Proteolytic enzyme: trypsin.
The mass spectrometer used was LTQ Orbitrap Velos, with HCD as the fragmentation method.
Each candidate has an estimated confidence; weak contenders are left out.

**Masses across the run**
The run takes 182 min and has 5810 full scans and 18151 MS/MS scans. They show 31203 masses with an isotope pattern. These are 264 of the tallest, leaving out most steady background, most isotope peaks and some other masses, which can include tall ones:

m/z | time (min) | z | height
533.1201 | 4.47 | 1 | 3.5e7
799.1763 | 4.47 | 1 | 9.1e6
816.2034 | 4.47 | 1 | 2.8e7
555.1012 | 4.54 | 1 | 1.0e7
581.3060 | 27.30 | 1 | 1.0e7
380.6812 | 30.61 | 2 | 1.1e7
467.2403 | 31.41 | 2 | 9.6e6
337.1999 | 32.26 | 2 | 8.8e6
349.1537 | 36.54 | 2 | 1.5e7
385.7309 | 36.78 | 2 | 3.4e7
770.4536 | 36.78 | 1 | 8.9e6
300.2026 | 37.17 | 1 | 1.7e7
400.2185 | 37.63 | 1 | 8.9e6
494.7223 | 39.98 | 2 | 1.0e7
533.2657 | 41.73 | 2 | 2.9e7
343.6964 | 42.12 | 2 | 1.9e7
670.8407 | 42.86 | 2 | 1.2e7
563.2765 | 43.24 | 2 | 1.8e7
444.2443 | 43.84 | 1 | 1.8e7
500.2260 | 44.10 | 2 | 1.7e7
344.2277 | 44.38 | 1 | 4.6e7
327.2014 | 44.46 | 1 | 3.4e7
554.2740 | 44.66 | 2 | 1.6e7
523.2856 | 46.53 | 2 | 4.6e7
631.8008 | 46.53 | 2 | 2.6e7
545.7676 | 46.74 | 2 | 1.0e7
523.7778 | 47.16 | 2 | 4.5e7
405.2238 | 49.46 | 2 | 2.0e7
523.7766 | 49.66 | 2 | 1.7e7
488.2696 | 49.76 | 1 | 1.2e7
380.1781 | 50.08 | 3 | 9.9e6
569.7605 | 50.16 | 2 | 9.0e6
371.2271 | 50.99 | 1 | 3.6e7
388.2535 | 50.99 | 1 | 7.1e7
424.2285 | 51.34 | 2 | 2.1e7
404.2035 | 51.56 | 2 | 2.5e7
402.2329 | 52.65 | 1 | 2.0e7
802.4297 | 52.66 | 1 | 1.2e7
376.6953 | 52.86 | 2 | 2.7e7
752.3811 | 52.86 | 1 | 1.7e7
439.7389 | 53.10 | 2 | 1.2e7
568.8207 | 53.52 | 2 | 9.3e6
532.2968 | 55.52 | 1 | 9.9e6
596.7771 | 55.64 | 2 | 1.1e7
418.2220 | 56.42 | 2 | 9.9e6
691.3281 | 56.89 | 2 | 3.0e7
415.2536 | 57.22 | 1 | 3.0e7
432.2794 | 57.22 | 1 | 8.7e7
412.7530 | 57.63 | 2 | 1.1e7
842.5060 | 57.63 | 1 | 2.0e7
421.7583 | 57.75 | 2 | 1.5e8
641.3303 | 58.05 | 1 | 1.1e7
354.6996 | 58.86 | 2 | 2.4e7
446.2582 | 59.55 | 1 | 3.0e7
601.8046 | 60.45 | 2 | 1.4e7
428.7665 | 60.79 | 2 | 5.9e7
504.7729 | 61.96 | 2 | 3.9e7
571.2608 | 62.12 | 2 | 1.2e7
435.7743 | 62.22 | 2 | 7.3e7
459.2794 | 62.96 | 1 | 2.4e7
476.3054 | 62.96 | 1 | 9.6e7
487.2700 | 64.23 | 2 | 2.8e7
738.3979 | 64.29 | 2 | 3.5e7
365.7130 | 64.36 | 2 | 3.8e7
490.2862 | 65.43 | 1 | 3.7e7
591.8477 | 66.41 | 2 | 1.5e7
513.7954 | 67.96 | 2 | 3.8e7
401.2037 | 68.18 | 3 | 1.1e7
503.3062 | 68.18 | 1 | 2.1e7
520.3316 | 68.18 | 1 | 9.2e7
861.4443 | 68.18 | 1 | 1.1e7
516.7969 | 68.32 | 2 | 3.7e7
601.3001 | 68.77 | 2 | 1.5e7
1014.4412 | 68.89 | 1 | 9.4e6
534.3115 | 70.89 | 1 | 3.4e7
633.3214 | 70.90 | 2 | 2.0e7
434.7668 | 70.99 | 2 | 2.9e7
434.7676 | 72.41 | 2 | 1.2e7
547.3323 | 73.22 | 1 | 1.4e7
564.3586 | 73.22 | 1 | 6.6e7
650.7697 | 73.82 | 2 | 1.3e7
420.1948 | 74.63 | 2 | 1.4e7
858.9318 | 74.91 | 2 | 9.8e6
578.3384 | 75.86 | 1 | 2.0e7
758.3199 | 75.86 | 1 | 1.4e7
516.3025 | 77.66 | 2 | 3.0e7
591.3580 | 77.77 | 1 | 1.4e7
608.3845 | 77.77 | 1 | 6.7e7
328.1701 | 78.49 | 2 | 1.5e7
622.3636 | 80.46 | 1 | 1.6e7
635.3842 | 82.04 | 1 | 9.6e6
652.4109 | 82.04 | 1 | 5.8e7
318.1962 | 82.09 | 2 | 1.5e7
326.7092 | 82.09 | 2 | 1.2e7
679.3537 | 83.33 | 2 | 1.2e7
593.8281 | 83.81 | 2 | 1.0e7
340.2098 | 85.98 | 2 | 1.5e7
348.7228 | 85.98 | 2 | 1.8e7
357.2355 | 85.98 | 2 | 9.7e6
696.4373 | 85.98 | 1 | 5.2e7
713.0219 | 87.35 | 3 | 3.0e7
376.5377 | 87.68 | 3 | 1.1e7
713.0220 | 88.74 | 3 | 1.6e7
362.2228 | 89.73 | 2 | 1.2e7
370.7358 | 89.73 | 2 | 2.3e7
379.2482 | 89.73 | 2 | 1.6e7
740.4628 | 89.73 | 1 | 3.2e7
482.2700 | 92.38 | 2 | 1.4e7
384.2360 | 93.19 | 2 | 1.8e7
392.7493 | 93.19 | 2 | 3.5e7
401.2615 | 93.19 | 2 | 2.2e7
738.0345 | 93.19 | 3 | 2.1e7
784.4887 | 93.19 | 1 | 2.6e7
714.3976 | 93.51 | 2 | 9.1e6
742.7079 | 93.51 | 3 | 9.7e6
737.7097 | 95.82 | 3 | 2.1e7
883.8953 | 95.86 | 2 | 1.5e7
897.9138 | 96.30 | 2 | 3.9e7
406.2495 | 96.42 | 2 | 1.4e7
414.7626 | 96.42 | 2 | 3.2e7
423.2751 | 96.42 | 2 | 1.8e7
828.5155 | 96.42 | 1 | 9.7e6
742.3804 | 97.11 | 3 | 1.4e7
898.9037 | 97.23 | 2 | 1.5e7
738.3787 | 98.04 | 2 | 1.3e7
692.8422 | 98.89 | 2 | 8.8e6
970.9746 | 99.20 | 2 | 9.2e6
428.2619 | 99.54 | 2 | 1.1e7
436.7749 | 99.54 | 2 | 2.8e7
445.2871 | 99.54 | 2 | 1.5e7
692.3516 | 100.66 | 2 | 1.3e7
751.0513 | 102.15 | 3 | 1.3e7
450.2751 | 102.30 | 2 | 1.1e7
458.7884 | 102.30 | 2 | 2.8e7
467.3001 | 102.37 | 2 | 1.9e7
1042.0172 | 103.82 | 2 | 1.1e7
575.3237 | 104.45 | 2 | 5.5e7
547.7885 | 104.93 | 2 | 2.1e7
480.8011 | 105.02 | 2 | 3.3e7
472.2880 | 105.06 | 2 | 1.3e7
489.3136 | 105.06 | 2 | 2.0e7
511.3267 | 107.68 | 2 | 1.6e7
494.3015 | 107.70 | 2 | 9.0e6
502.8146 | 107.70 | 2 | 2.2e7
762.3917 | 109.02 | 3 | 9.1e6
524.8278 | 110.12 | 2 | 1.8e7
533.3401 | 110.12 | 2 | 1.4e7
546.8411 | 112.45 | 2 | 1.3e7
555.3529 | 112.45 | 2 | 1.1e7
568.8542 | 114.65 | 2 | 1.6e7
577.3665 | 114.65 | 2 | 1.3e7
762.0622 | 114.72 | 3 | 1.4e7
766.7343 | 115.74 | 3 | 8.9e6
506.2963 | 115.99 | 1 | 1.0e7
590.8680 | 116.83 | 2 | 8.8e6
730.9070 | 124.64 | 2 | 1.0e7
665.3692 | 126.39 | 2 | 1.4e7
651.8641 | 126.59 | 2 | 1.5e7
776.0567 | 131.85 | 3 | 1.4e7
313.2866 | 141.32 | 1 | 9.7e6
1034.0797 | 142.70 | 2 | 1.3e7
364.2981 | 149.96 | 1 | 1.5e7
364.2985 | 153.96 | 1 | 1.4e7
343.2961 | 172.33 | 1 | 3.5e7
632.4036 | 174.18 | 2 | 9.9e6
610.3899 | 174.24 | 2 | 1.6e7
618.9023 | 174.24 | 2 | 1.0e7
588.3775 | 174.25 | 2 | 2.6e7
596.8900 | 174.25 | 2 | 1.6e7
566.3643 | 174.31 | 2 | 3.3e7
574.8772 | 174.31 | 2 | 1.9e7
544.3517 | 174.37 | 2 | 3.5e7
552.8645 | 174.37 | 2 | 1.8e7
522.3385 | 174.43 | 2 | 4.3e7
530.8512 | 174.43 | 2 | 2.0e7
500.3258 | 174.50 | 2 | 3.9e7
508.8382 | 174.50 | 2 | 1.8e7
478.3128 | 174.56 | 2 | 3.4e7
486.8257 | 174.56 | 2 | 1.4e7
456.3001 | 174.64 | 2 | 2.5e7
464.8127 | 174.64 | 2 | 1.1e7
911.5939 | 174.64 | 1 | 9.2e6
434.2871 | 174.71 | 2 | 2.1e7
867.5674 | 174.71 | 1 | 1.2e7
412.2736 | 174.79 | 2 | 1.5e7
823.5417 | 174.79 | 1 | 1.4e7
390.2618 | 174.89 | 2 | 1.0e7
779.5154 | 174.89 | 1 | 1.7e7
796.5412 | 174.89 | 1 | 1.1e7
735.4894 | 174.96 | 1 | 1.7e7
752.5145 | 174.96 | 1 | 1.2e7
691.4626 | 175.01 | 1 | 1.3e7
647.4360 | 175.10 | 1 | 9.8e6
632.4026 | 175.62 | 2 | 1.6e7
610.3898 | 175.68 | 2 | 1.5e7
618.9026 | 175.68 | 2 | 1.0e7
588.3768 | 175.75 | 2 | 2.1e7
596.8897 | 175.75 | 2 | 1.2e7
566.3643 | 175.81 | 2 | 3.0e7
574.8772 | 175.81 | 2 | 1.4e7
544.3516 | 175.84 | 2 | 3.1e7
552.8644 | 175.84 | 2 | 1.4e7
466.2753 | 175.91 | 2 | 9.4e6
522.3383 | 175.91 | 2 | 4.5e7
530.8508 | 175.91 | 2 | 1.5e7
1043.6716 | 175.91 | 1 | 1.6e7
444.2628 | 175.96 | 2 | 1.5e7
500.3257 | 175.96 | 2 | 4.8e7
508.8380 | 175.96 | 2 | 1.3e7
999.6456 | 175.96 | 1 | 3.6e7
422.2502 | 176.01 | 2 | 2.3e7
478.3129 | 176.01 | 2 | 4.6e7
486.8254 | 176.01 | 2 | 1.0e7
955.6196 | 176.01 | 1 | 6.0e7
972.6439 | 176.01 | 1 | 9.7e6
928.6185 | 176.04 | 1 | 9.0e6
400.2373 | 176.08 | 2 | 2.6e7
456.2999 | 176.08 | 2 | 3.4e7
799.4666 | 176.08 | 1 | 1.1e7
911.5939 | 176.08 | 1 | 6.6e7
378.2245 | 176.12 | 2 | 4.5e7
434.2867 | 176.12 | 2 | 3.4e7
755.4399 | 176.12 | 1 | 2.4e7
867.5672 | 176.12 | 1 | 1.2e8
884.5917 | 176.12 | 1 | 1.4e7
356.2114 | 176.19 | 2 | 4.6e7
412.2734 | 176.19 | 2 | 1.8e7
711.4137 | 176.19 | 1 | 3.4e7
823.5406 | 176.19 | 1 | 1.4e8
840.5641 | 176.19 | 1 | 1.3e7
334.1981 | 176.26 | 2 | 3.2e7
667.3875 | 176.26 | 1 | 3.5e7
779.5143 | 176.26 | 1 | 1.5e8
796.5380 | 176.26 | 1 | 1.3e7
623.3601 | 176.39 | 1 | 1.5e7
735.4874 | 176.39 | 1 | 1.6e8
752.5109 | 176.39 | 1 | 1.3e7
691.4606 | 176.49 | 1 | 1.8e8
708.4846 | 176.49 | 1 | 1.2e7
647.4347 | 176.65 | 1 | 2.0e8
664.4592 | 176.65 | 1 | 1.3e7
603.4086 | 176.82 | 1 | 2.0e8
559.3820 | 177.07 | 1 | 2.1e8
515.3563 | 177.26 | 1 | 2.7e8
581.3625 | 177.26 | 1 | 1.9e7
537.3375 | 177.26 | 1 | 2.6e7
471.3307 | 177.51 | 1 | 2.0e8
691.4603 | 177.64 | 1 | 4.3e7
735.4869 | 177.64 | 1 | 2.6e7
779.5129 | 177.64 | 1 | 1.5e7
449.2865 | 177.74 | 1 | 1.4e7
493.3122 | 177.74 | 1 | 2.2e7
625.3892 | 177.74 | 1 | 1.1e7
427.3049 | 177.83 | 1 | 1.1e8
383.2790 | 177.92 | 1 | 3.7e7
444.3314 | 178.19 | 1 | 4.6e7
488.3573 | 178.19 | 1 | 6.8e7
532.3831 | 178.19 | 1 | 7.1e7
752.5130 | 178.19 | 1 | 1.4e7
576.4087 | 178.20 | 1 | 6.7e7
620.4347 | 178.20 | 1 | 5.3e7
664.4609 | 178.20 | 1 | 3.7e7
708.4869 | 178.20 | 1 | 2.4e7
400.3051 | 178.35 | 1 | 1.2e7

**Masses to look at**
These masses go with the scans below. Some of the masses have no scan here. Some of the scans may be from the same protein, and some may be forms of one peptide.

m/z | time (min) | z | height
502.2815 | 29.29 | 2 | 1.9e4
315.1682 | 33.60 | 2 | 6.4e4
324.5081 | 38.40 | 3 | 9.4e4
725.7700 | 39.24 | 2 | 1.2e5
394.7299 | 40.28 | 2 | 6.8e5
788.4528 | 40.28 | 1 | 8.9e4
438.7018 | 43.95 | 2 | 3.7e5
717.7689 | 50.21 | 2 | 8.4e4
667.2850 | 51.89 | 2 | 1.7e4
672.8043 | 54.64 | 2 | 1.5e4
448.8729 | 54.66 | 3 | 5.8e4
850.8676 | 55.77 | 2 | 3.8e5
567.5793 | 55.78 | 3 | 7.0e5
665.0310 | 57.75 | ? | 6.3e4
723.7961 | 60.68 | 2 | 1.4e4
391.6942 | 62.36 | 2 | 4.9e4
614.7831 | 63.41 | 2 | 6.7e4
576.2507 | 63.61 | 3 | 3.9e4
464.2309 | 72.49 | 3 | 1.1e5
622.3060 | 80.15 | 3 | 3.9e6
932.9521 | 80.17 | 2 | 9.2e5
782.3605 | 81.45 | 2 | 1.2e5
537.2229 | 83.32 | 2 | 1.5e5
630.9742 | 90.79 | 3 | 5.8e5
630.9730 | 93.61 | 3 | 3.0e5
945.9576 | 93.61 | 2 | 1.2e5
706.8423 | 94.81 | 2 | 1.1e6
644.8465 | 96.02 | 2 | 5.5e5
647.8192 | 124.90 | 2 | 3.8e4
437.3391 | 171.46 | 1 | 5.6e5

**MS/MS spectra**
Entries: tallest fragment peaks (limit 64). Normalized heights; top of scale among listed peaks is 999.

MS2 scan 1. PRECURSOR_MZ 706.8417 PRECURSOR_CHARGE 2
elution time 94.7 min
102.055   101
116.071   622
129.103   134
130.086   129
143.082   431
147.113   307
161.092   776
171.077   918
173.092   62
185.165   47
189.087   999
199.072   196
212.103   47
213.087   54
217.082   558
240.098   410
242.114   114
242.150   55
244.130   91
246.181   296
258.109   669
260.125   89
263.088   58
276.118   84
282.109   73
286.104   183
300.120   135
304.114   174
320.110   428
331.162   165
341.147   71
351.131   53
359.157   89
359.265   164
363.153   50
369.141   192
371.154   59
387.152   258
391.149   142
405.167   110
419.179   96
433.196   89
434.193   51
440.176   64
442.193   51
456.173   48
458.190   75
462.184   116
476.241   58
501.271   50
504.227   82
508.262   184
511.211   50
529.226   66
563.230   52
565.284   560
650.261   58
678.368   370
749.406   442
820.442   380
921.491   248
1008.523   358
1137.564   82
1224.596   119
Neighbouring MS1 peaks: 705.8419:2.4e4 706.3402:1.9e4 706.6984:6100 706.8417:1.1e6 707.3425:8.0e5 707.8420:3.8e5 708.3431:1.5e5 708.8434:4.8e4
What each peak is: Imm-E = 102.055; y1-H2O = 129.103; y1-NH3 = 130.086; internal AA = 143.082; y1 = 147.113; a2 = 161.092; b2-H2O = 171.077; internal TA = 173.092; b2 = 189.087; internal SE-H2O = 199.072; internal SE = 217.082; internal STA-H2O = 242.114; internal ALG = 242.150; internal TAA = 244.130; y2 = 246.181; b3-H2O = 258.109; internal STA = 260.125; internal C[+45.9877]L = 263.088; b3 = 276.118; internal SES-H2O = 286.104; internal SES = 304.114; internal LGC[+45.9877] = 320.110; internal STAA = 331.162; y3 = 359.265; b4-H2O = 387.152; internal ALGC[+45.9877] = 391.149; internal GC[+45.9877]LV = 419.179; internal LGC[+45.9877]L = 433.196; y4 = 508.262; y5 = 565.284; y6 = 678.368; y7 = 749.406; y8 = 820.442; y9 = 921.491; y10 = 1008.523; y11 = 1137.564; y12 = 1224.596
Best hit: STSESTAALGC[+45.9877]LVK, probability 99%

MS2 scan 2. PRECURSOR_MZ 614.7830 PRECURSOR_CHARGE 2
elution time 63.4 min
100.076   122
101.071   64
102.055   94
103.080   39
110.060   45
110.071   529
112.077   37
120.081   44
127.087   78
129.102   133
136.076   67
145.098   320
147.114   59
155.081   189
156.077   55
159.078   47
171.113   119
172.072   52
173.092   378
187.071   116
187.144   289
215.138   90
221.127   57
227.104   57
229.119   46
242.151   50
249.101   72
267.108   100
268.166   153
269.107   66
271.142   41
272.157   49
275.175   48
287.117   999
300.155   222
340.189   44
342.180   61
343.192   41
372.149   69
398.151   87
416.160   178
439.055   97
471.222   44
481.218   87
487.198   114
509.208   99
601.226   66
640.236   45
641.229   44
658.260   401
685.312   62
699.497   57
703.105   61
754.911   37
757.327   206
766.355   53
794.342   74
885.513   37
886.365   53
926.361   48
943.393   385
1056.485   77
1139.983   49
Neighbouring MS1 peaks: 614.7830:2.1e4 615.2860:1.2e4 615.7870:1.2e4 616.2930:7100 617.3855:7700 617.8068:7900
What each peak is: Imm-E = 102.055; Imm-H = 110.071; a2 = 145.098; b2-H2O = 155.081; internal GE-CO = 159.078; internal LG = 171.113; internal GN = 172.072; b2 = 173.092; internal GE = 187.071; internal TL-CO = 187.144; internal TL = 215.138; internal EV = 229.119; internal EH = 267.108; b3-H2O = 268.166; y2-H2O = 269.107; internal VGN = 271.142; y2 = 287.117; internal LGE = 300.155; internal VGNA = 342.180; b4 = 343.192; internal GNAE = 372.149; y3-H2O = 398.151; y3 = 416.160; y4 = 487.198; y6-NH3 = 641.229; y6 = 658.260; y7 = 757.327; y8 = 886.365; y9-NH3 = 926.361; y9 = 943.393; y10 = 1056.485
Best hit: ATLGEVGNAEHM, probability 99%

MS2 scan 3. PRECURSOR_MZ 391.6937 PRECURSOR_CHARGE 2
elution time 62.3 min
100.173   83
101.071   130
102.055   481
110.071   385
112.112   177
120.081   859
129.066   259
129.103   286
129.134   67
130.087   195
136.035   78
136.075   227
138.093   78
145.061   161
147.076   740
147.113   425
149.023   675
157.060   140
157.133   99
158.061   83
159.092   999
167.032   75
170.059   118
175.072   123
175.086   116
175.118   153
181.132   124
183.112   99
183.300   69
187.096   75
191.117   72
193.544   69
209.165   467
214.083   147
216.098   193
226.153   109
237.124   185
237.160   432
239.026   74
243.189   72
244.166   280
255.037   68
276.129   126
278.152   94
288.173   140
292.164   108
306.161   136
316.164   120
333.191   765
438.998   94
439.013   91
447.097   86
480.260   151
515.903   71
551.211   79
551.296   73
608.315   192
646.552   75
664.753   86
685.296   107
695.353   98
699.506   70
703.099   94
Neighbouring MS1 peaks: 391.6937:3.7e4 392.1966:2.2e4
What each peak is: Imm-F = 120.081; y1-H2O = 129.103; y1-NH3 = 130.087; a2 = 147.076; y1 = 147.113; b2-H2O = 157.060; Imm-W = 159.092; b2 = 175.072; b3-H2O = 214.083; internal SGA = 216.098; y2-NH3 = 316.164; y2 = 333.191; y3 = 480.260; y4 = 551.296; y5 = 608.315; y6 = 695.353
Best hit: SSGAFWK, probability 95%

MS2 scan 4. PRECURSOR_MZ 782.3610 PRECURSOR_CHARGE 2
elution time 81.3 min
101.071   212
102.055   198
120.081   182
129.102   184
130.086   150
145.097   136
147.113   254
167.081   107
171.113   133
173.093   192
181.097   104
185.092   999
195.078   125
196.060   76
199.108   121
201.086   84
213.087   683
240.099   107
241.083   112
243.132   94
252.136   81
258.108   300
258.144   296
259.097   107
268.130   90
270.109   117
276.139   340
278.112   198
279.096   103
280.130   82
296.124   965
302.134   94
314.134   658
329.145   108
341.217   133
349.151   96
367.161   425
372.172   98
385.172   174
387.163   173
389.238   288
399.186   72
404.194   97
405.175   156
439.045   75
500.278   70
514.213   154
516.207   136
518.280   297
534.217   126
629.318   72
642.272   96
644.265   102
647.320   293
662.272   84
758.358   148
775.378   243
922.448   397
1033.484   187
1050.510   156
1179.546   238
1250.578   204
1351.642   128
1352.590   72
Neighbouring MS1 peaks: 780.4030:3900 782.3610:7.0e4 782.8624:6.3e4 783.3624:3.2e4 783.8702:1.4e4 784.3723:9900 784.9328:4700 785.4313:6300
What each peak is: Imm-Q = 101.071; Imm-E = 102.055; Imm-F = 120.081; y1-H2O = 129.102; y1-NH3 = 130.086; internal TA-CO = 145.097; y1 = 147.113; internal PT-CO = 171.113; internal TA = 173.093; internal PT-H2O = 181.097; a2 = 185.092; b2-H2O = 195.078; internal PT = 199.108; internal AE = 201.086; b2 = 213.087; internal EQ-H2O = 240.099; internal EL = 243.132; internal EQ = 258.108; y2-H2O = 258.144; b3-H2O = 296.124; internal TAE = 302.134; b3 = 314.134; internal AEQ = 329.145; b4-H2O = 367.161; b4 = 385.172; internal EQF-H2O = 387.163; y3 = 389.238; internal PTAE = 399.186; internal QFQ = 404.194; internal EQF = 405.175; b5 = 514.213; y4 = 518.280; internal FQEE = 534.217; y5-H2O = 629.318; b6 = 642.272; y5 = 647.320; y6-NH3 = 758.358; y6 = 775.378; y7 = 922.448; y8-NH3 = 1033.484; y8 = 1050.510; y9 = 1179.546; y10 = 1250.578; y11 = 1351.642
Best hit: DPTAEQFQEELEK, probability 99%

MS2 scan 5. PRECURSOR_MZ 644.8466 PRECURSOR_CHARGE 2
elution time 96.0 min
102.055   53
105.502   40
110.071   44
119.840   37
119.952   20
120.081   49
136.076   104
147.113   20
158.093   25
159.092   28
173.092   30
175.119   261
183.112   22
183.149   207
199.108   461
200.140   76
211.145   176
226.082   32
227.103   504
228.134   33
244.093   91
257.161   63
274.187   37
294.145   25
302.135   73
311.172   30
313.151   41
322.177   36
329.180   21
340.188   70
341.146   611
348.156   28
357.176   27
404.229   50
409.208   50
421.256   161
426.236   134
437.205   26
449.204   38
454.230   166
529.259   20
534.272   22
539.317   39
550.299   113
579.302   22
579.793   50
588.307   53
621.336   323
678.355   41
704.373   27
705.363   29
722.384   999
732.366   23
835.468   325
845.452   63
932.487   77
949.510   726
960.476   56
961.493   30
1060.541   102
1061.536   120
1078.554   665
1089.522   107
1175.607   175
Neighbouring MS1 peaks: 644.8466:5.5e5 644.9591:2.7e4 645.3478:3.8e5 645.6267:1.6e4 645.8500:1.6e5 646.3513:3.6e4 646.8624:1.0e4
What each peak is: Imm-E = 102.055; Imm-F = 120.081; y1-NH3 = 158.093; internal TA = 173.092; y1 = 175.119; a2 = 183.149; internal PE-CO = 199.108; internal NI-CO = 200.140; b2 = 211.145; internal EN-H2O = 226.082; internal PE = 227.103; internal NI = 228.134; internal EN = 244.093; y2-NH3 = 257.161; y2 = 274.187; internal TAE = 302.135; y5 2+ = 311.172; b3-H2O = 322.177; internal NIT = 329.180; b3 = 340.188; internal PEN = 341.146; internal AEF = 348.156; internal ENI = 357.176; y3-NH3 = 404.229; y3 = 421.256; a4 = 426.236; b4-NH3 = 437.205; internal TAEF = 449.204; b4 = 454.230; y4 = 550.299; y10-H2O 2+ = 579.302; y10-NH3 2+ = 579.793; y10 2+ = 588.307; y5 = 621.336; y6-H2O = 704.373; y6-NH3 = 705.363; y6 = 722.384; y7 = 835.468; y8-NH3 = 932.487; y8 = 949.510; y9-H2O = 1060.541; y9-NH3 = 1061.536; y9 = 1078.554; y10 = 1175.607
Best hit: LPENITAEFVR, probability 99%

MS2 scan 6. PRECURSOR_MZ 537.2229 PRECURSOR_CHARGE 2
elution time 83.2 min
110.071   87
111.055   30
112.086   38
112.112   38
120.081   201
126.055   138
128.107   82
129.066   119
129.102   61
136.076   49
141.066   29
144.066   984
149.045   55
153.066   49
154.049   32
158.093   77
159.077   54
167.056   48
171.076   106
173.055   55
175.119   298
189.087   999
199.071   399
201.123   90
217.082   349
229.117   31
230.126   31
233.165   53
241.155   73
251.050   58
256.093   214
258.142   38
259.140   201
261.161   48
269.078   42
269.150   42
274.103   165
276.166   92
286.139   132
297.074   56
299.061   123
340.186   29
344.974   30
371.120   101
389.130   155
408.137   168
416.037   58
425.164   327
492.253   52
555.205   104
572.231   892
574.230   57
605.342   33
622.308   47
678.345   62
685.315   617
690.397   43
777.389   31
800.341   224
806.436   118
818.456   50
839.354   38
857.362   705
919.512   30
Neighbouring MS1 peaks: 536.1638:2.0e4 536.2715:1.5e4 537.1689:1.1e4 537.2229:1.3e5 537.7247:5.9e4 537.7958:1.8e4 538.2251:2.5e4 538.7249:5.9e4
What each peak is: Imm-R-NH3 = 112.086; Imm-F = 120.081; internal TG-H2O = 141.066; y1-NH3 = 158.093; internal TG = 159.077; internal GD = 173.055; y1 = 175.119; a2 = 189.087; b2-H2O = 199.071; internal DI-CO = 201.123; b2 = 217.082; internal DI = 229.117; internal IF-CO = 233.165; internal C[+45.9877]T = 251.050; b3-H2O = 256.093; y2-NH3 = 259.140; internal IF = 261.161; internal FC[+45.9877]-CO = 269.078; b3 = 274.103; y2 = 276.166; internal GDI = 286.139; internal FC[+45.9877] = 297.074; b4-H2O = 371.120; b4 = 389.130; y3-NH3 = 408.137; y3 = 425.164; y4-NH3 = 555.205; y4 = 572.231; y5 = 685.315; y6 = 800.341; y7-H2O = 839.354; y7 = 857.362
Best hit: DTGDIFC[+45.9877]TR, probability 99%

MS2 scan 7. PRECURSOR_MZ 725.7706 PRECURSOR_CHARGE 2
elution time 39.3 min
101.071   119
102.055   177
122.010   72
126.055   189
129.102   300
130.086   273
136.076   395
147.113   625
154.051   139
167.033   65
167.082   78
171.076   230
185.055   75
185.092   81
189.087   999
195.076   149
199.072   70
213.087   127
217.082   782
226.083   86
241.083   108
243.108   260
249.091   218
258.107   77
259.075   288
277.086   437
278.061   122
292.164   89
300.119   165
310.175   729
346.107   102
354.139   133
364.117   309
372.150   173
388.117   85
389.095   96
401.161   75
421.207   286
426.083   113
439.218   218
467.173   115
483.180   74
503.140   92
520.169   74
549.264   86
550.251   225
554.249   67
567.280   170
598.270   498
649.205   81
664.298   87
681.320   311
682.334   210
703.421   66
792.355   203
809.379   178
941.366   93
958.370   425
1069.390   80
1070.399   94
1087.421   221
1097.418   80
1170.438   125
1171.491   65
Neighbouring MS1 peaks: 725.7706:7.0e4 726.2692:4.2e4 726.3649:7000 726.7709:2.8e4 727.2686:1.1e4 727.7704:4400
What each peak is: Imm-Q = 101.071; Imm-E = 102.055; y1-H2O = 129.102; y1-NH3 = 130.086; Imm-Y = 136.076; y1 = 147.113; a2 = 189.087; b2-H2O = 199.072; b2 = 217.082; internal QN = 243.108; internal EM[+15.9949]-CO = 249.091; internal QE = 258.107; internal EM[+15.9949]-H2O = 259.075; internal EM[+15.9949] = 277.086; internal C[+45.9877]Q = 278.061; y2-H2O = 292.164; b3-CH4SO = 300.119; y2 = 310.175; b3-H2O = 346.107; internal NQE-H2O = 354.139; b3 = 364.117; internal NQE = 372.150; y3-H2O = 421.207; internal M[+15.9949]EC[+45.9877] = 426.083; y3 = 439.218; y4-H2O = 549.264; y4-NH3 = 550.251; y4 = 567.280; y5-NH3 = 664.298; y5 = 681.320; y6-NH3 = 792.355; y6 = 809.379; y7 = 958.370; y8-NH3 = 1070.399; y8 = 1087.421
Best hit: SEM[+15.9949]EC[+45.9877]QNQEYK, probability 99%

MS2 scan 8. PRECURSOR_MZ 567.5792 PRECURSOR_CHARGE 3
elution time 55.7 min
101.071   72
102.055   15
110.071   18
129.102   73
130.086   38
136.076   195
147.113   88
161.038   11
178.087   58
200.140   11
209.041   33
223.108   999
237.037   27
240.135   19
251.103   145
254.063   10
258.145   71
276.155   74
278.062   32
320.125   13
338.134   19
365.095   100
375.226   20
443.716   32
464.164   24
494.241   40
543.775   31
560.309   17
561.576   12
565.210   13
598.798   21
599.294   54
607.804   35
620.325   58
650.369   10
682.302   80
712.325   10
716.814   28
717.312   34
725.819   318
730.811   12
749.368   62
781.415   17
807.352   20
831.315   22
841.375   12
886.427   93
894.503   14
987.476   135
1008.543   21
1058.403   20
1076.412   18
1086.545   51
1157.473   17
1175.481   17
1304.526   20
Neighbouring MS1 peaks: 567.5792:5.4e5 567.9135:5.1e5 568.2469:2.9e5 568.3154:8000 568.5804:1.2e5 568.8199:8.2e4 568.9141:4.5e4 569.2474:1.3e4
What each peak is: Imm-Q = 101.071; Imm-E = 102.055; Imm-H = 110.071; y1-H2O = 129.102; y1-NH3 = 130.086; Imm-Y = 136.076; y1 = 147.113; internal SC[+45.9877]-CO = 209.041; a2 = 223.108; internal SC[+45.9877] = 237.037; b2 = 251.103; y2-H2O = 258.145; y2 = 276.155; internal C[+45.9877]Q = 278.062; b3-H2O = 320.125; b3 = 338.134; internal SC[+45.9877]Q = 365.095; y3 = 375.226; y8 2+ = 443.716; internal SC[+45.9877]QV = 464.164; y9 2+ = 494.241; y10 2+ = 543.775; parent-H2O 3+ = 561.576; y11-H2O 2+ = 598.798; y11-NH3 2+ = 599.294; y11 2+ = 607.804; y6 = 620.325; y12 2+ = 682.302; y13-H2O 2+ = 716.814; y13-NH3 2+ = 717.312; y13 2+ = 725.819; y7 = 749.368; y14 2+ = 807.352; y8 = 886.427; y9 = 987.476; y10 = 1086.545
Best hit: SYSC[+45.9877]QVTHEGSTVEK, probability 99%

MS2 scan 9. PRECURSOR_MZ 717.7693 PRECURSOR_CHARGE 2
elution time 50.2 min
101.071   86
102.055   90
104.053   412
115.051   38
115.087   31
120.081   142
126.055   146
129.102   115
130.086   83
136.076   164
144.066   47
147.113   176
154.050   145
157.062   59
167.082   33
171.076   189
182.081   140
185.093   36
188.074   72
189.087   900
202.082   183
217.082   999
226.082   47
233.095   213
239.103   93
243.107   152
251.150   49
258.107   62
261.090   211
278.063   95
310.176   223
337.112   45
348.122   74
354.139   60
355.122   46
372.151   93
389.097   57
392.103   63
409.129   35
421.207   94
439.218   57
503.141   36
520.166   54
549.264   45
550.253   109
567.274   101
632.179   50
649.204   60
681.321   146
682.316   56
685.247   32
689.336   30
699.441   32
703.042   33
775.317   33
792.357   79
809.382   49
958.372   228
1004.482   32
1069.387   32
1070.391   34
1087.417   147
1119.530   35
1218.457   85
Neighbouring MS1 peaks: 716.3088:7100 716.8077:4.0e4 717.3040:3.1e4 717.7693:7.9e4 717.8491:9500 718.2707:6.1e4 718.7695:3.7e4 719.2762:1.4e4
Relative to scan 7, this peptide measures about 16.00 Da lighter. The peaks in common include scan 7's y1, y2, y3, y4, y5, y6, y7 and y8. Shifted by that mass: scan 7's b3 to 348.122.
What each peak is: Imm-Q = 101.071; Imm-E = 102.055; Imm-M = 104.053; y1-H2O = 129.102; y1-NH3 = 130.086; Imm-Y = 136.076; y1 = 147.113; a2 = 189.087; b2 = 217.082; internal EM-CO = 233.095; internal QN = 243.107; internal QE = 258.107; internal EM = 261.090; internal C[+45.9877]Q = 278.063; y2 = 310.176; b3 = 348.122; internal NQE-H2O = 354.139; internal NQE = 372.151; internal C[+45.9877]QN = 392.103; y3-H2O = 421.207; y3 = 439.218; internal C[+45.9877]QNQ = 520.166; y4-H2O = 549.264; y4-NH3 = 550.253; y4 = 567.274; y5 = 681.321; y6-NH3 = 792.357; y6 = 809.382; y7 = 958.372; y8-NH3 = 1070.391; y8 = 1087.417; y9 = 1218.457
Best hit: SEMEC[+45.9877]QNQEYK, probability 99%

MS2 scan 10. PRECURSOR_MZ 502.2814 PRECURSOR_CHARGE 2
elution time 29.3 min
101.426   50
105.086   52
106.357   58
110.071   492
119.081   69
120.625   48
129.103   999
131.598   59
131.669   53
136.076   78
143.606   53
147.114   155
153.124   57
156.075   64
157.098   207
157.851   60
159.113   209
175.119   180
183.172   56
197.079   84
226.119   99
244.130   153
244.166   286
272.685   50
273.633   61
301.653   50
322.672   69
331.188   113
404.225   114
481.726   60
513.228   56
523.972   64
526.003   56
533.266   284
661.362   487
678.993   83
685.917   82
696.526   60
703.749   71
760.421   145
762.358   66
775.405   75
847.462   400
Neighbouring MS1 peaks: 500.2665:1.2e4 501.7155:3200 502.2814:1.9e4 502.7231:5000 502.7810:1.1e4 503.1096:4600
What each peak is: a2 = 129.103; b2 = 157.098; y1 = 175.119; b3-H2O = 226.119; b3 = 244.130; y5-NH3 2+ = 322.672; y5 2+ = 331.188; y3 = 404.225; y4 = 533.266; y5 = 661.362; y6 = 760.421; y7 = 847.462
Best hit: GVSVKEQTR, probability 99%

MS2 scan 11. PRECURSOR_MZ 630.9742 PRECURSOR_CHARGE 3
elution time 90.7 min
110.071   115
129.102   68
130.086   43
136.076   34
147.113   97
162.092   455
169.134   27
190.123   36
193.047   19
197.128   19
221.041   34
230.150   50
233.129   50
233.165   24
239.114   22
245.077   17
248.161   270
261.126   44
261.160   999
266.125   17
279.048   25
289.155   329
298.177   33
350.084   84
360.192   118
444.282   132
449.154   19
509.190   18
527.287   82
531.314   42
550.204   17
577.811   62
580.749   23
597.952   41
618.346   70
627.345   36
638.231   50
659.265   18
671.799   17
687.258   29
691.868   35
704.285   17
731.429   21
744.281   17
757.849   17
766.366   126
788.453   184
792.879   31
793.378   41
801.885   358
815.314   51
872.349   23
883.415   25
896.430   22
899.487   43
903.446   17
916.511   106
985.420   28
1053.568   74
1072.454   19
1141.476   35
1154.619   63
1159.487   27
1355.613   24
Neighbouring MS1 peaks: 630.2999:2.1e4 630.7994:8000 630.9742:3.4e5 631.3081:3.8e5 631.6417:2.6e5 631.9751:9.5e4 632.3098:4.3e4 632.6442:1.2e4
What each peak is: Imm-H = 110.071; y1-H2O = 129.102; y1-NH3 = 130.086; Imm-Y = 136.076; y1 = 147.113; internal PV-CO = 169.134; internal AC[+45.9877]-CO = 193.047; internal PV = 197.128; internal AC[+45.9877] = 221.041; y2-H2O = 230.150; internal TH = 239.114; y2 = 248.161; a2 = 261.160; internal HQ = 266.125; internal C[+45.9877]E = 279.048; b2 = 289.155; internal PVT = 298.177; internal AC[+45.9877]E = 350.084; b3 = 360.192; y4 = 444.282; internal AC[+45.9877]EV = 449.154; b4 = 509.190; y10 2+ = 527.287; y5 = 531.314; y11 2+ = 577.811; b10 2+ = 580.749; y6 = 618.346; y12 2+ = 627.345; b5 = 638.231; b12-H2O 2+ = 671.799; y13 2+ = 691.868; y7 = 731.429; y14-NH3 2+ = 757.849; y14 2+ = 766.366; y8 = 788.453; y15-H2O 2+ = 792.879; y15-NH3 2+ = 793.378; y15 2+ = 801.885; y16 2+ = 883.415; y9-NH3 = 899.487; y9 = 916.511; y10 = 1053.568; y11 = 1154.619
Best hit: [+26.0157]-VYAC[+45.9877]EVTHQGLSSPVTK, probability 80%

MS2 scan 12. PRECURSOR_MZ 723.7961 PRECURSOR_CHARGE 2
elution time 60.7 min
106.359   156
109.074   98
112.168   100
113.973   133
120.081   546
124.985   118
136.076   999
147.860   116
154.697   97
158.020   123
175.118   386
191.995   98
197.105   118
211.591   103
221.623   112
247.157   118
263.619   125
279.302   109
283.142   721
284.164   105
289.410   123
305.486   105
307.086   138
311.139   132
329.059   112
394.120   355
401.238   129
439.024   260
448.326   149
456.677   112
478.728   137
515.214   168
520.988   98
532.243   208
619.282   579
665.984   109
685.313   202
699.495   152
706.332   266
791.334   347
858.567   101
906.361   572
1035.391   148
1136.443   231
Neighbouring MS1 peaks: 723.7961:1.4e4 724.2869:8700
What each peak is: Imm-F = 120.081; Imm-Y = 136.076; y1 = 175.118; a2 = 283.142; b2 = 311.139; y5 = 619.282; y7 = 791.334; y8 = 906.361; y9 = 1035.391; y10 = 1136.443
Best hit: YFTEN[+0.9840]GDSPMER, probability 99%

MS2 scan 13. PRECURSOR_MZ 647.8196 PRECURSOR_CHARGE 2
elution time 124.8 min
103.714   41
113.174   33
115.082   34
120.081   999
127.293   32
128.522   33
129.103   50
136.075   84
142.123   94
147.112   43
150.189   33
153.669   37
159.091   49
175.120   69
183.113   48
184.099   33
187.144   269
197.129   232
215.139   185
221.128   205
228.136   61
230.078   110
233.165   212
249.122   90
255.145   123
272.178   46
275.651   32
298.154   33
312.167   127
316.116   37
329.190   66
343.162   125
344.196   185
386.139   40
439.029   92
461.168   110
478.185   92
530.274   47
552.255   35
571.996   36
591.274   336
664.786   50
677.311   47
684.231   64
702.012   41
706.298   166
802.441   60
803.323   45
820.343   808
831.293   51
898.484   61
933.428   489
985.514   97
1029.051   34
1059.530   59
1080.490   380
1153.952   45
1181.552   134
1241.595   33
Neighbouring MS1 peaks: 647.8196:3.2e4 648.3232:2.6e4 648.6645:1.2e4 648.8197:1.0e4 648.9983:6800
What each peak is: Imm-F = 120.081; y1 = 175.120; a2 = 187.144; b2-H2O = 197.129; b2 = 215.139; internal TF-CO = 221.128; internal ND = 230.078; internal TF = 249.122; y2-NH3 = 255.145; y3-NH3 = 312.167; y3 = 329.190; internal IND = 343.162; b3-H2O = 344.196; y4-NH3 = 461.168; y4 = 478.185; y5 = 591.274; y6 = 706.298; y7-NH3 = 803.323; y7 = 820.343; y8 = 933.428; y9 = 1080.490; y10 = 1181.552
Best hit: LTFINDLC[+45.9877]GPR, probability 99%

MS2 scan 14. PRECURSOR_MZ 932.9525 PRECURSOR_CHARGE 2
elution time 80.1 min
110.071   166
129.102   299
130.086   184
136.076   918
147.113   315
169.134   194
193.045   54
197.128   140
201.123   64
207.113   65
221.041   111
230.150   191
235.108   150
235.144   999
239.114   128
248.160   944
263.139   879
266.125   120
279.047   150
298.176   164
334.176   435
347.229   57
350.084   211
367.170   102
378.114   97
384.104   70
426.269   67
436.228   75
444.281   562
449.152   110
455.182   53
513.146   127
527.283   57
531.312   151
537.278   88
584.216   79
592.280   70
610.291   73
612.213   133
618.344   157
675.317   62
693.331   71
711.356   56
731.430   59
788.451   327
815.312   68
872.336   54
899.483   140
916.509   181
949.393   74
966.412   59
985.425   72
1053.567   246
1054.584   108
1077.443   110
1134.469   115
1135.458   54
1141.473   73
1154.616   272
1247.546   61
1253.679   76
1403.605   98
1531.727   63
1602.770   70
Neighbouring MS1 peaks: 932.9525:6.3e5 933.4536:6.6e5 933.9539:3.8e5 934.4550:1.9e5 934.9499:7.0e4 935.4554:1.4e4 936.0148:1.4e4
What each peak is: Imm-H = 110.071; y1-H2O = 129.102; y1-NH3 = 130.086; Imm-Y = 136.076; y1 = 147.113; internal PV-CO = 169.134; internal AC[+45.9877]-CO = 193.045; internal PV = 197.128; internal VT = 201.123; internal YA-CO = 207.113; internal AC[+45.9877] = 221.041; y2-H2O = 230.150; internal YA = 235.108; a2 = 235.144; internal TH = 239.114; y2 = 248.160; b2 = 263.139; internal HQ = 266.125; internal C[+45.9877]E = 279.047; internal PVT = 298.176; b3 = 334.176; y3 = 347.229; internal AC[+45.9877]E = 350.084; internal THQ = 367.170; internal C[+45.9877]EV = 378.114; internal YAC[+45.9877] = 384.104; y4-H2O = 426.269; internal HQGL = 436.228; y4 = 444.281; internal AC[+45.9877]EV = 449.152; internal YAC[+45.9877]E = 513.146; y10 2+ = 527.283; y5 = 531.312; a5 = 584.216; b5 = 612.213; y6 = 618.344; y7 = 731.430; y8 = 788.451; y9-NH3 = 899.483; y9 = 916.509; b8 = 949.393; y10 = 1053.567; b9 = 1077.443; b10 = 1134.469; y11 = 1154.616; b11 = 1247.546; y12 = 1253.679; b13-H2O = 1403.605; y14 = 1531.727; y15 = 1602.770
Best hit: VYAC[+45.9877]EVTHQGLSSPVTK, probability 99%

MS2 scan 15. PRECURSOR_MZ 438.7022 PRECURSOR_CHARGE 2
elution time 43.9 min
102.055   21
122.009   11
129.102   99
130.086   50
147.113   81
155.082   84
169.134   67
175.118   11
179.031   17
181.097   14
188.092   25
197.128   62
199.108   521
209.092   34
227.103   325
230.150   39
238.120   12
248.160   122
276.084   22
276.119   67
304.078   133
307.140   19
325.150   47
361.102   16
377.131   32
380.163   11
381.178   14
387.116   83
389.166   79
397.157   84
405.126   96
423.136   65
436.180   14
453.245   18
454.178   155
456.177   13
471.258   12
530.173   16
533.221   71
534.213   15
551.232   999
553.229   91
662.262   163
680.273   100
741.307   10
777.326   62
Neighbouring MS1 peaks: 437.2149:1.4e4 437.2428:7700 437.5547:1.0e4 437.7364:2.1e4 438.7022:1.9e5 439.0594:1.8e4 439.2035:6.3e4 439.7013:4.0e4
What each peak is: Imm-E = 102.055; y1-H2O = 129.102; y1-NH3 = 130.086; y1 = 147.113; internal PG = 155.082; a2 = 169.134; b2 = 197.128; internal PE-CO = 199.108; internal PE-H2O = 209.092; internal PE = 227.103; y2-H2O = 230.150; y2 = 248.160; y5 2+ = 276.119; internal PGC[+45.9877] = 304.078; y7-H2O 2+ = 380.163; internal PEPG = 381.178; y7 2+ = 389.166; y3 = 397.157; internal PGC[+45.9877]T = 405.126; y4 = 454.178; internal PEPGC[+45.9877] = 530.173; y5-H2O = 533.221; y5 = 551.232; y6-H2O = 662.262; y6 = 680.273; y7 = 777.326
Best hit: VPEPGC[+45.9877]TK, probability 99%

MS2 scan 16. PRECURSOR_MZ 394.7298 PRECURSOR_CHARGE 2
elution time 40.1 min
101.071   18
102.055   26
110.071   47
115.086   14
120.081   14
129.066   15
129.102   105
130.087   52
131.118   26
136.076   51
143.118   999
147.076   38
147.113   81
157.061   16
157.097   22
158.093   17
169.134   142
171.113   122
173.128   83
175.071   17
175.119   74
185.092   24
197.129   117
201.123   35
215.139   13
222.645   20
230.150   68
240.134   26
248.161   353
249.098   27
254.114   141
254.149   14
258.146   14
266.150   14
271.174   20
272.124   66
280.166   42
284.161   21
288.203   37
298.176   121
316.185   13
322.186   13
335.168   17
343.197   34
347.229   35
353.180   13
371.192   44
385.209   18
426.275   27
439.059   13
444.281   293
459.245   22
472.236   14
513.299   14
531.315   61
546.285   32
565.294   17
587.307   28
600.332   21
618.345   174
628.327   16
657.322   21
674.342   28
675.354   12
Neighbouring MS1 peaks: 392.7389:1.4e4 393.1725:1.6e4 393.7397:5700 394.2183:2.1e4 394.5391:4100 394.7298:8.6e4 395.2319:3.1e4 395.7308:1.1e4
Against scan 14, this peptide measures about 1076.45 Da lighter. The peaks in common include scan 14's y1, y2, y3, y4, y5 and y6.
What each peak is: y1-H2O = 129.102; y1-NH3 = 130.087; a2 = 143.118; internal SS-CO = 147.076; y1 = 147.113; internal SS-H2O = 157.061; internal SP-CO = 157.097; internal PV-CO = 169.134; b2 = 171.113; internal LS-CO = 173.128; internal SS = 175.071; internal SP = 185.092; internal PV = 197.129; internal LS = 201.123; y4 2+ = 222.645; a3 = 230.150; b3-H2O = 240.134; y2 = 248.161; internal SSP-H2O = 254.114; b3 = 258.146; internal SPV-H2O = 266.150; internal SSP = 272.124; internal PVT-H2O = 280.166; internal SPV = 284.161; internal PVT = 298.176; y3 = 347.229; internal SSPV = 371.192; internal LSSP = 385.209; y4-H2O = 426.275; y4 = 444.281; y5-H2O = 513.299; y5 = 531.315; y6-H2O = 600.332; y6 = 618.345
Best hit: GLSSPVTK, probability 99%

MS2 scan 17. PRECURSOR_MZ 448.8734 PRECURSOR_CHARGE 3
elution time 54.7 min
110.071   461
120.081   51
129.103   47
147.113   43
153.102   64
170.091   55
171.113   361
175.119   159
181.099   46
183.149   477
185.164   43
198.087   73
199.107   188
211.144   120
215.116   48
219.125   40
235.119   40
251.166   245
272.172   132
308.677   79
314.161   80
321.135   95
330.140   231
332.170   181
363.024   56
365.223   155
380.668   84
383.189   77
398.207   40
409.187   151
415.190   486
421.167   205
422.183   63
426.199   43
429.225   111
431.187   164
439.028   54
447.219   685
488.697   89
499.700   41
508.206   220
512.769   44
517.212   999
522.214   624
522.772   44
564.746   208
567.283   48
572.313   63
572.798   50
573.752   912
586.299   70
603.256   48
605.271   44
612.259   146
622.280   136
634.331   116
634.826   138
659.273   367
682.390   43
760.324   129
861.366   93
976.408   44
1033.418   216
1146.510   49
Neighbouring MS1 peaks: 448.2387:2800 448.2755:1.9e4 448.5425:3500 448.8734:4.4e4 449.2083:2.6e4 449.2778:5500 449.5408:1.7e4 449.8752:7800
What each peak is: Imm-H = 110.071; a2 = 171.113; y1 = 175.119; b2-H2O = 181.099; internal PL-CO = 183.149; b2 = 199.107; internal PL = 211.144; y2 = 272.172; y5-H2O 2+ = 321.135; y5 2+ = 330.140; y6 2+ = 380.668; internal PLGD = 383.189; y11 3+ = 415.190; y3 = 421.167; y7-H2O 2+ = 422.183; y7 2+ = 431.187; y8 2+ = 488.697; y9-H2O 2+ = 508.206; y9 2+ = 517.212; y4 = 522.214; y10-H2O 2+ = 564.746; y10 2+ = 573.752; y11 2+ = 622.280; y5 = 659.273; y6 = 760.324; y7 = 861.366; y9 = 1033.418; y10 = 1146.510
Best hit: TPLGDTTHTC[+45.9877]PR, probability 99%

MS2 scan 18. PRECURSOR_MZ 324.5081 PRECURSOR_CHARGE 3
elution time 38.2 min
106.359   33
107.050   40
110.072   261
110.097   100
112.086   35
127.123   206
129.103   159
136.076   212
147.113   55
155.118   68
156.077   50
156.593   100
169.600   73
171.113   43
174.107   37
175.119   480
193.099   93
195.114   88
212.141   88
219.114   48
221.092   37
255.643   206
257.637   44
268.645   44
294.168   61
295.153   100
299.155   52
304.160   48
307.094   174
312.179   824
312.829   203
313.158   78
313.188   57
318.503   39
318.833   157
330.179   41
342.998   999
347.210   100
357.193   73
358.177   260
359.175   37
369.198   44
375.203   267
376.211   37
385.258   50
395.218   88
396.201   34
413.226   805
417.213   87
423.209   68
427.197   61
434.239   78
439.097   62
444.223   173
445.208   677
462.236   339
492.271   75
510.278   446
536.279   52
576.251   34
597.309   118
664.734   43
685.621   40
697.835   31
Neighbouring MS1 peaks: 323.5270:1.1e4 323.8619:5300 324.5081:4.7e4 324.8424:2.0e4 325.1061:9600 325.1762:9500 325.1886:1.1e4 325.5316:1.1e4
What each peak is: Imm-H = 110.072; Imm-R-NH3 = 112.086; a1 = 127.123; Imm-Y = 136.076; b1 = 155.118; y2 2+ = 156.593; y1 = 175.119; internal GY-CO = 193.099; b2-NH3 = 195.114; b2 = 212.141; internal GY = 221.092; y4 2+ = 255.643; y2-H2O = 294.168; y2-NH3 = 295.153; y2 = 312.179; parent-H2O 3+ = 318.503; parent-NH3 3+ = 318.833; a3 = 347.210; b3-H2O = 357.193; b3-NH3 = 358.177; b3 = 375.203; y3-H2O = 395.218; y3-NH3 = 396.201; y3 = 413.226; a4 = 434.239; b4-H2O = 444.223; b4-NH3 = 445.208; b4 = 462.236; y4-H2O = 492.271; y4 = 510.278; y5 = 597.309
Best hit: [+26.0157]-KGYSPTHR, probability 90%

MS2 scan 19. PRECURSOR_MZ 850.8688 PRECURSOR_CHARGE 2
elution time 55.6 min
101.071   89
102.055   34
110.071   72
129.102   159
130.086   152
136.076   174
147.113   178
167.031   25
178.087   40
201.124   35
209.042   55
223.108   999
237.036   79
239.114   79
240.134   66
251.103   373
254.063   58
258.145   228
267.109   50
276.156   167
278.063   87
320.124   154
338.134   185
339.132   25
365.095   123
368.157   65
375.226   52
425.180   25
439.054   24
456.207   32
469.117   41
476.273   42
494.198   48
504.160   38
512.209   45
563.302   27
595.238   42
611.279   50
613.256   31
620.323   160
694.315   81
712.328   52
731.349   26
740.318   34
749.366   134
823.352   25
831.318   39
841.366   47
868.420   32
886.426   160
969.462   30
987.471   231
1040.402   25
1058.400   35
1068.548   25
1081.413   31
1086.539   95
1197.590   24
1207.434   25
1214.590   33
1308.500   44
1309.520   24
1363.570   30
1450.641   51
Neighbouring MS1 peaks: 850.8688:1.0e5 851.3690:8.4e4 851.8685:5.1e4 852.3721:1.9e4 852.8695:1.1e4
Same neutral mass as scan 8, at another charge and at about the same time. Recurring here: that scan's y1, y2, y3, y6, y7, y8, y9 and y10.
What each peak is: Imm-Q = 101.071; Imm-E = 102.055; Imm-H = 110.071; y1-H2O = 129.102; y1-NH3 = 130.086; Imm-Y = 136.076; y1 = 147.113; internal VT = 201.124; internal SC[+45.9877]-CO = 209.042; a2 = 223.108; internal SC[+45.9877] = 237.036; internal TH = 239.114; b2 = 251.103; y2-H2O = 258.145; internal HE = 267.109; y2 = 276.156; internal C[+45.9877]Q = 278.063; b3-H2O = 320.124; b3 = 338.134; internal SC[+45.9877]Q = 365.095; internal THE = 368.157; y3 = 375.226; internal THEG = 425.180; b4-H2O = 469.117; y4 = 476.273; y5 = 563.302; y6 = 620.323; y7-H2O = 731.349; y7 = 749.366; y8-H2O = 868.420; y8 = 886.426; y9-H2O = 969.462; y9 = 987.471; b9 = 1081.413; y10 = 1086.539; b11-H2O = 1207.434; y11 = 1214.590; b12-H2O = 1308.500; y13 = 1450.641
Best hit: SYSC[+45.9877]QVTHEGSTVEK, probability 99%

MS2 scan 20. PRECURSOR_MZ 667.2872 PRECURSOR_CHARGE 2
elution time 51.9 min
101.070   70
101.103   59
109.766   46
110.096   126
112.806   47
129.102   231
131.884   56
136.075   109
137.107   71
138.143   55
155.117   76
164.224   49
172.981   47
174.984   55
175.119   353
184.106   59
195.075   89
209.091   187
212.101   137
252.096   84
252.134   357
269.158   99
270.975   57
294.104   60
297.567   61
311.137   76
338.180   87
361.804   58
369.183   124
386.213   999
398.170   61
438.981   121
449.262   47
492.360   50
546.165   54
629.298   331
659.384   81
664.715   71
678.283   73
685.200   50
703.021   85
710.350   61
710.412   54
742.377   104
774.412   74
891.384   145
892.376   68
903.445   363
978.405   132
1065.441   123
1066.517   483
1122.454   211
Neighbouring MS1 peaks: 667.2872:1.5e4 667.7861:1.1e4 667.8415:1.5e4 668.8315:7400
What each peak is: y1 = 175.119; a2 = 184.106; b2-NH3 = 195.075; b2 = 212.101; b3-NH3 = 252.096; y3-NH3 = 369.183; y3 = 386.213; y6 = 629.298; y7 = 742.377; y8 = 891.384; y9 = 978.405; y10 = 1065.441; y11 = 1122.454
Best hit: NPGSSC[+45.9877]IGADPNR, probability 99%

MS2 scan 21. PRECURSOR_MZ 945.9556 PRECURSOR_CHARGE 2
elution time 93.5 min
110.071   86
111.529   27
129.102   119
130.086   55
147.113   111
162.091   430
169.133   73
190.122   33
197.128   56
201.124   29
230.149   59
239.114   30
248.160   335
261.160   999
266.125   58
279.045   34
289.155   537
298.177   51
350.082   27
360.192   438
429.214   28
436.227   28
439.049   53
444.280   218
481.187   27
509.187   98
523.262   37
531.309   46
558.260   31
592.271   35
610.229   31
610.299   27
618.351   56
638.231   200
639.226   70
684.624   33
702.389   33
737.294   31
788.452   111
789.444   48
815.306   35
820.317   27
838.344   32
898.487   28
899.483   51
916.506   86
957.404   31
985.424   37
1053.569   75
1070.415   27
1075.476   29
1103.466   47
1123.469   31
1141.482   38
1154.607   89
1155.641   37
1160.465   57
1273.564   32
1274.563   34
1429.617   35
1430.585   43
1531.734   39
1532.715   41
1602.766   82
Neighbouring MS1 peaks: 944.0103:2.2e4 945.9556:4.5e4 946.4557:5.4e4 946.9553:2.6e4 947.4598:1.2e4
Relative to scan 14, this peptide measures about 26.01 Da heavier. Shared peaks include that scan's y5, y6, y8, y9, y10, y11, y14 and y15. Moved by the same mass: that scan's b3 to 360.192, b5 to 638.231, b9 to 1103.466, b10 to 1160.465, b11 to 1273.564.
What each peak is: Imm-H = 110.071; y1-H2O = 129.102; y1-NH3 = 130.086; y1 = 147.113; internal PV-CO = 169.133; internal PV = 197.128; internal VT = 201.124; y2-H2O = 230.149; internal TH = 239.114; y2 = 248.160; a2 = 261.160; internal HQ = 266.125; internal C[+45.9877]E = 279.045; b2 = 289.155; internal PVT = 298.177; internal AC[+45.9877]E = 350.082; b3 = 360.192; internal HQGL = 436.227; y4 = 444.280; b4 = 509.187; y5 = 531.309; y6 = 618.351; b5 = 638.231; b6 = 737.294; y8 = 788.452; b7 = 838.344; y9-H2O = 898.487; y9-NH3 = 899.483; y9 = 916.506; b8-H2O = 957.404; y10 = 1053.569; a9 = 1075.476; b9 = 1103.466; y11 = 1154.607; b10 = 1160.465; b11 = 1273.564; b11 M+1 = 1274.563; b13-H2O = 1429.617; b13-NH3 = 1430.585; y14 = 1531.734; y15 = 1602.766
Best hit: [+26.0157]-VYAC[+45.9877]EVTHQGLSSPVTK, probability 90%

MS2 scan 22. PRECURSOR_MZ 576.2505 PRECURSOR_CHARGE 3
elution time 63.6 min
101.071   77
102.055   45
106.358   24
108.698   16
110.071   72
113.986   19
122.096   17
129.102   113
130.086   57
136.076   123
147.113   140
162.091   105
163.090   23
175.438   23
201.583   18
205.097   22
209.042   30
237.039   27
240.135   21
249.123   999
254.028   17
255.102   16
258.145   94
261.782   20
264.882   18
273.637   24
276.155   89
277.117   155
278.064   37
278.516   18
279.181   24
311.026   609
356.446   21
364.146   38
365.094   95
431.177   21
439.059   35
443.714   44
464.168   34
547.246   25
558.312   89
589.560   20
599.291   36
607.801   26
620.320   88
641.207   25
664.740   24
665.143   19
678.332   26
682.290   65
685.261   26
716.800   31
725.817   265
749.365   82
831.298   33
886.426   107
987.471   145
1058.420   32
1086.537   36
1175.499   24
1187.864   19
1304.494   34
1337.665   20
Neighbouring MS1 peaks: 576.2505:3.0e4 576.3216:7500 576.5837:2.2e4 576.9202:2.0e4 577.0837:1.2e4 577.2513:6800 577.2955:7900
Against scan 19, the neutral mass is about 26.01 Da heavier. The peaks in common include scan 19's y1, y2, y6, y7, y8, y9 and y10. Moved by the same mass: scan 19's b2 to 277.117, b3 to 364.146.
What each peak is: Imm-Q = 101.071; Imm-E = 102.055; Imm-H = 110.071; y1-H2O = 129.102; y1-NH3 = 130.086; Imm-Y = 136.076; y1 = 147.113; a2 = 249.123; y2-H2O = 258.145; y5-NH3 2+ = 273.637; y2 = 276.155; b2 = 277.117; b3 = 364.146; internal SC[+45.9877]Q = 365.094; y8 2+ = 443.714; y11-NH3 2+ = 599.291; y11 2+ = 607.801; y6 = 620.320; b5 = 641.207; y12 2+ = 682.290; y13-H2O 2+ = 716.800; y13 2+ = 725.817; y7 = 749.365; y8 = 886.426; y9 = 987.471; y10 = 1086.537
Best hit: [+26.0157]-SYSC[+45.9877]QVTHEGSTVEK, probability 80%

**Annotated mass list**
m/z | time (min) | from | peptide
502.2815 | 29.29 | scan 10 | GVSVKEQTR
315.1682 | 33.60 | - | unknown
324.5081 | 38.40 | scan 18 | [+26.0157]-KGYSPTHR
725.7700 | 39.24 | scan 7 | SEM[+15.9949]EC[+45.9877]QNQEYK
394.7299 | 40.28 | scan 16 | GLSSPVTK
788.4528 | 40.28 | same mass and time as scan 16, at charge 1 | GLSSPVTK
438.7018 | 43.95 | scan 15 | VPEPGC[+45.9877]TK
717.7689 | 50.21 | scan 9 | SEMEC[+45.9877]QNQEYK
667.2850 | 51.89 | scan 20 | NPGSSC[+45.9877]IGADPNR
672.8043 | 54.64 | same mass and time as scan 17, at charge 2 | TPLGDTTHTC[+45.9877]PR
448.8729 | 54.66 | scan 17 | TPLGDTTHTC[+45.9877]PR
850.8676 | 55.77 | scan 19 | SYSC[+45.9877]QVTHEGSTVEK
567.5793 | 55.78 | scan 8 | SYSC[+45.9877]QVTHEGSTVEK
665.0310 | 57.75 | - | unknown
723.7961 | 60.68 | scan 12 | YFTEN[+0.9840]GDSPMER
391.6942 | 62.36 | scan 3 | SSGAFWK
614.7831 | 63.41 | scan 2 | ATLGEVGNAEHM
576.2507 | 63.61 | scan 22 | [+26.0157]-SYSC[+45.9877]QVTHEGSTVEK (uncertain)
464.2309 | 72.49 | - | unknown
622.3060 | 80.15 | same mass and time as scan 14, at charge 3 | VYAC[+45.9877]EVTHQGLSSPVTK
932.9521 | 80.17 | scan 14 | VYAC[+45.9877]EVTHQGLSSPVTK
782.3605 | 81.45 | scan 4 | DPTAEQFQEELEK
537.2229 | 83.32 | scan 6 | DTGDIFC[+45.9877]TR
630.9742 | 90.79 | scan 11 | [+26.0157]-VYAC[+45.9877]EVTHQGLSSPVTK (uncertain)
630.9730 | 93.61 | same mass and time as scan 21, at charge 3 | [+26.0157]-VYAC[+45.9877]EVTHQGLSSPVTK
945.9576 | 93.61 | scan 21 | [+26.0157]-VYAC[+45.9877]EVTHQGLSSPVTK
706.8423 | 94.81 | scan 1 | STSESTAALGC[+45.9877]LVK
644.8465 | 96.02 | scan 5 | LPENITAEFVR
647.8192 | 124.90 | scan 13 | LTFINDLC[+45.9877]GPR
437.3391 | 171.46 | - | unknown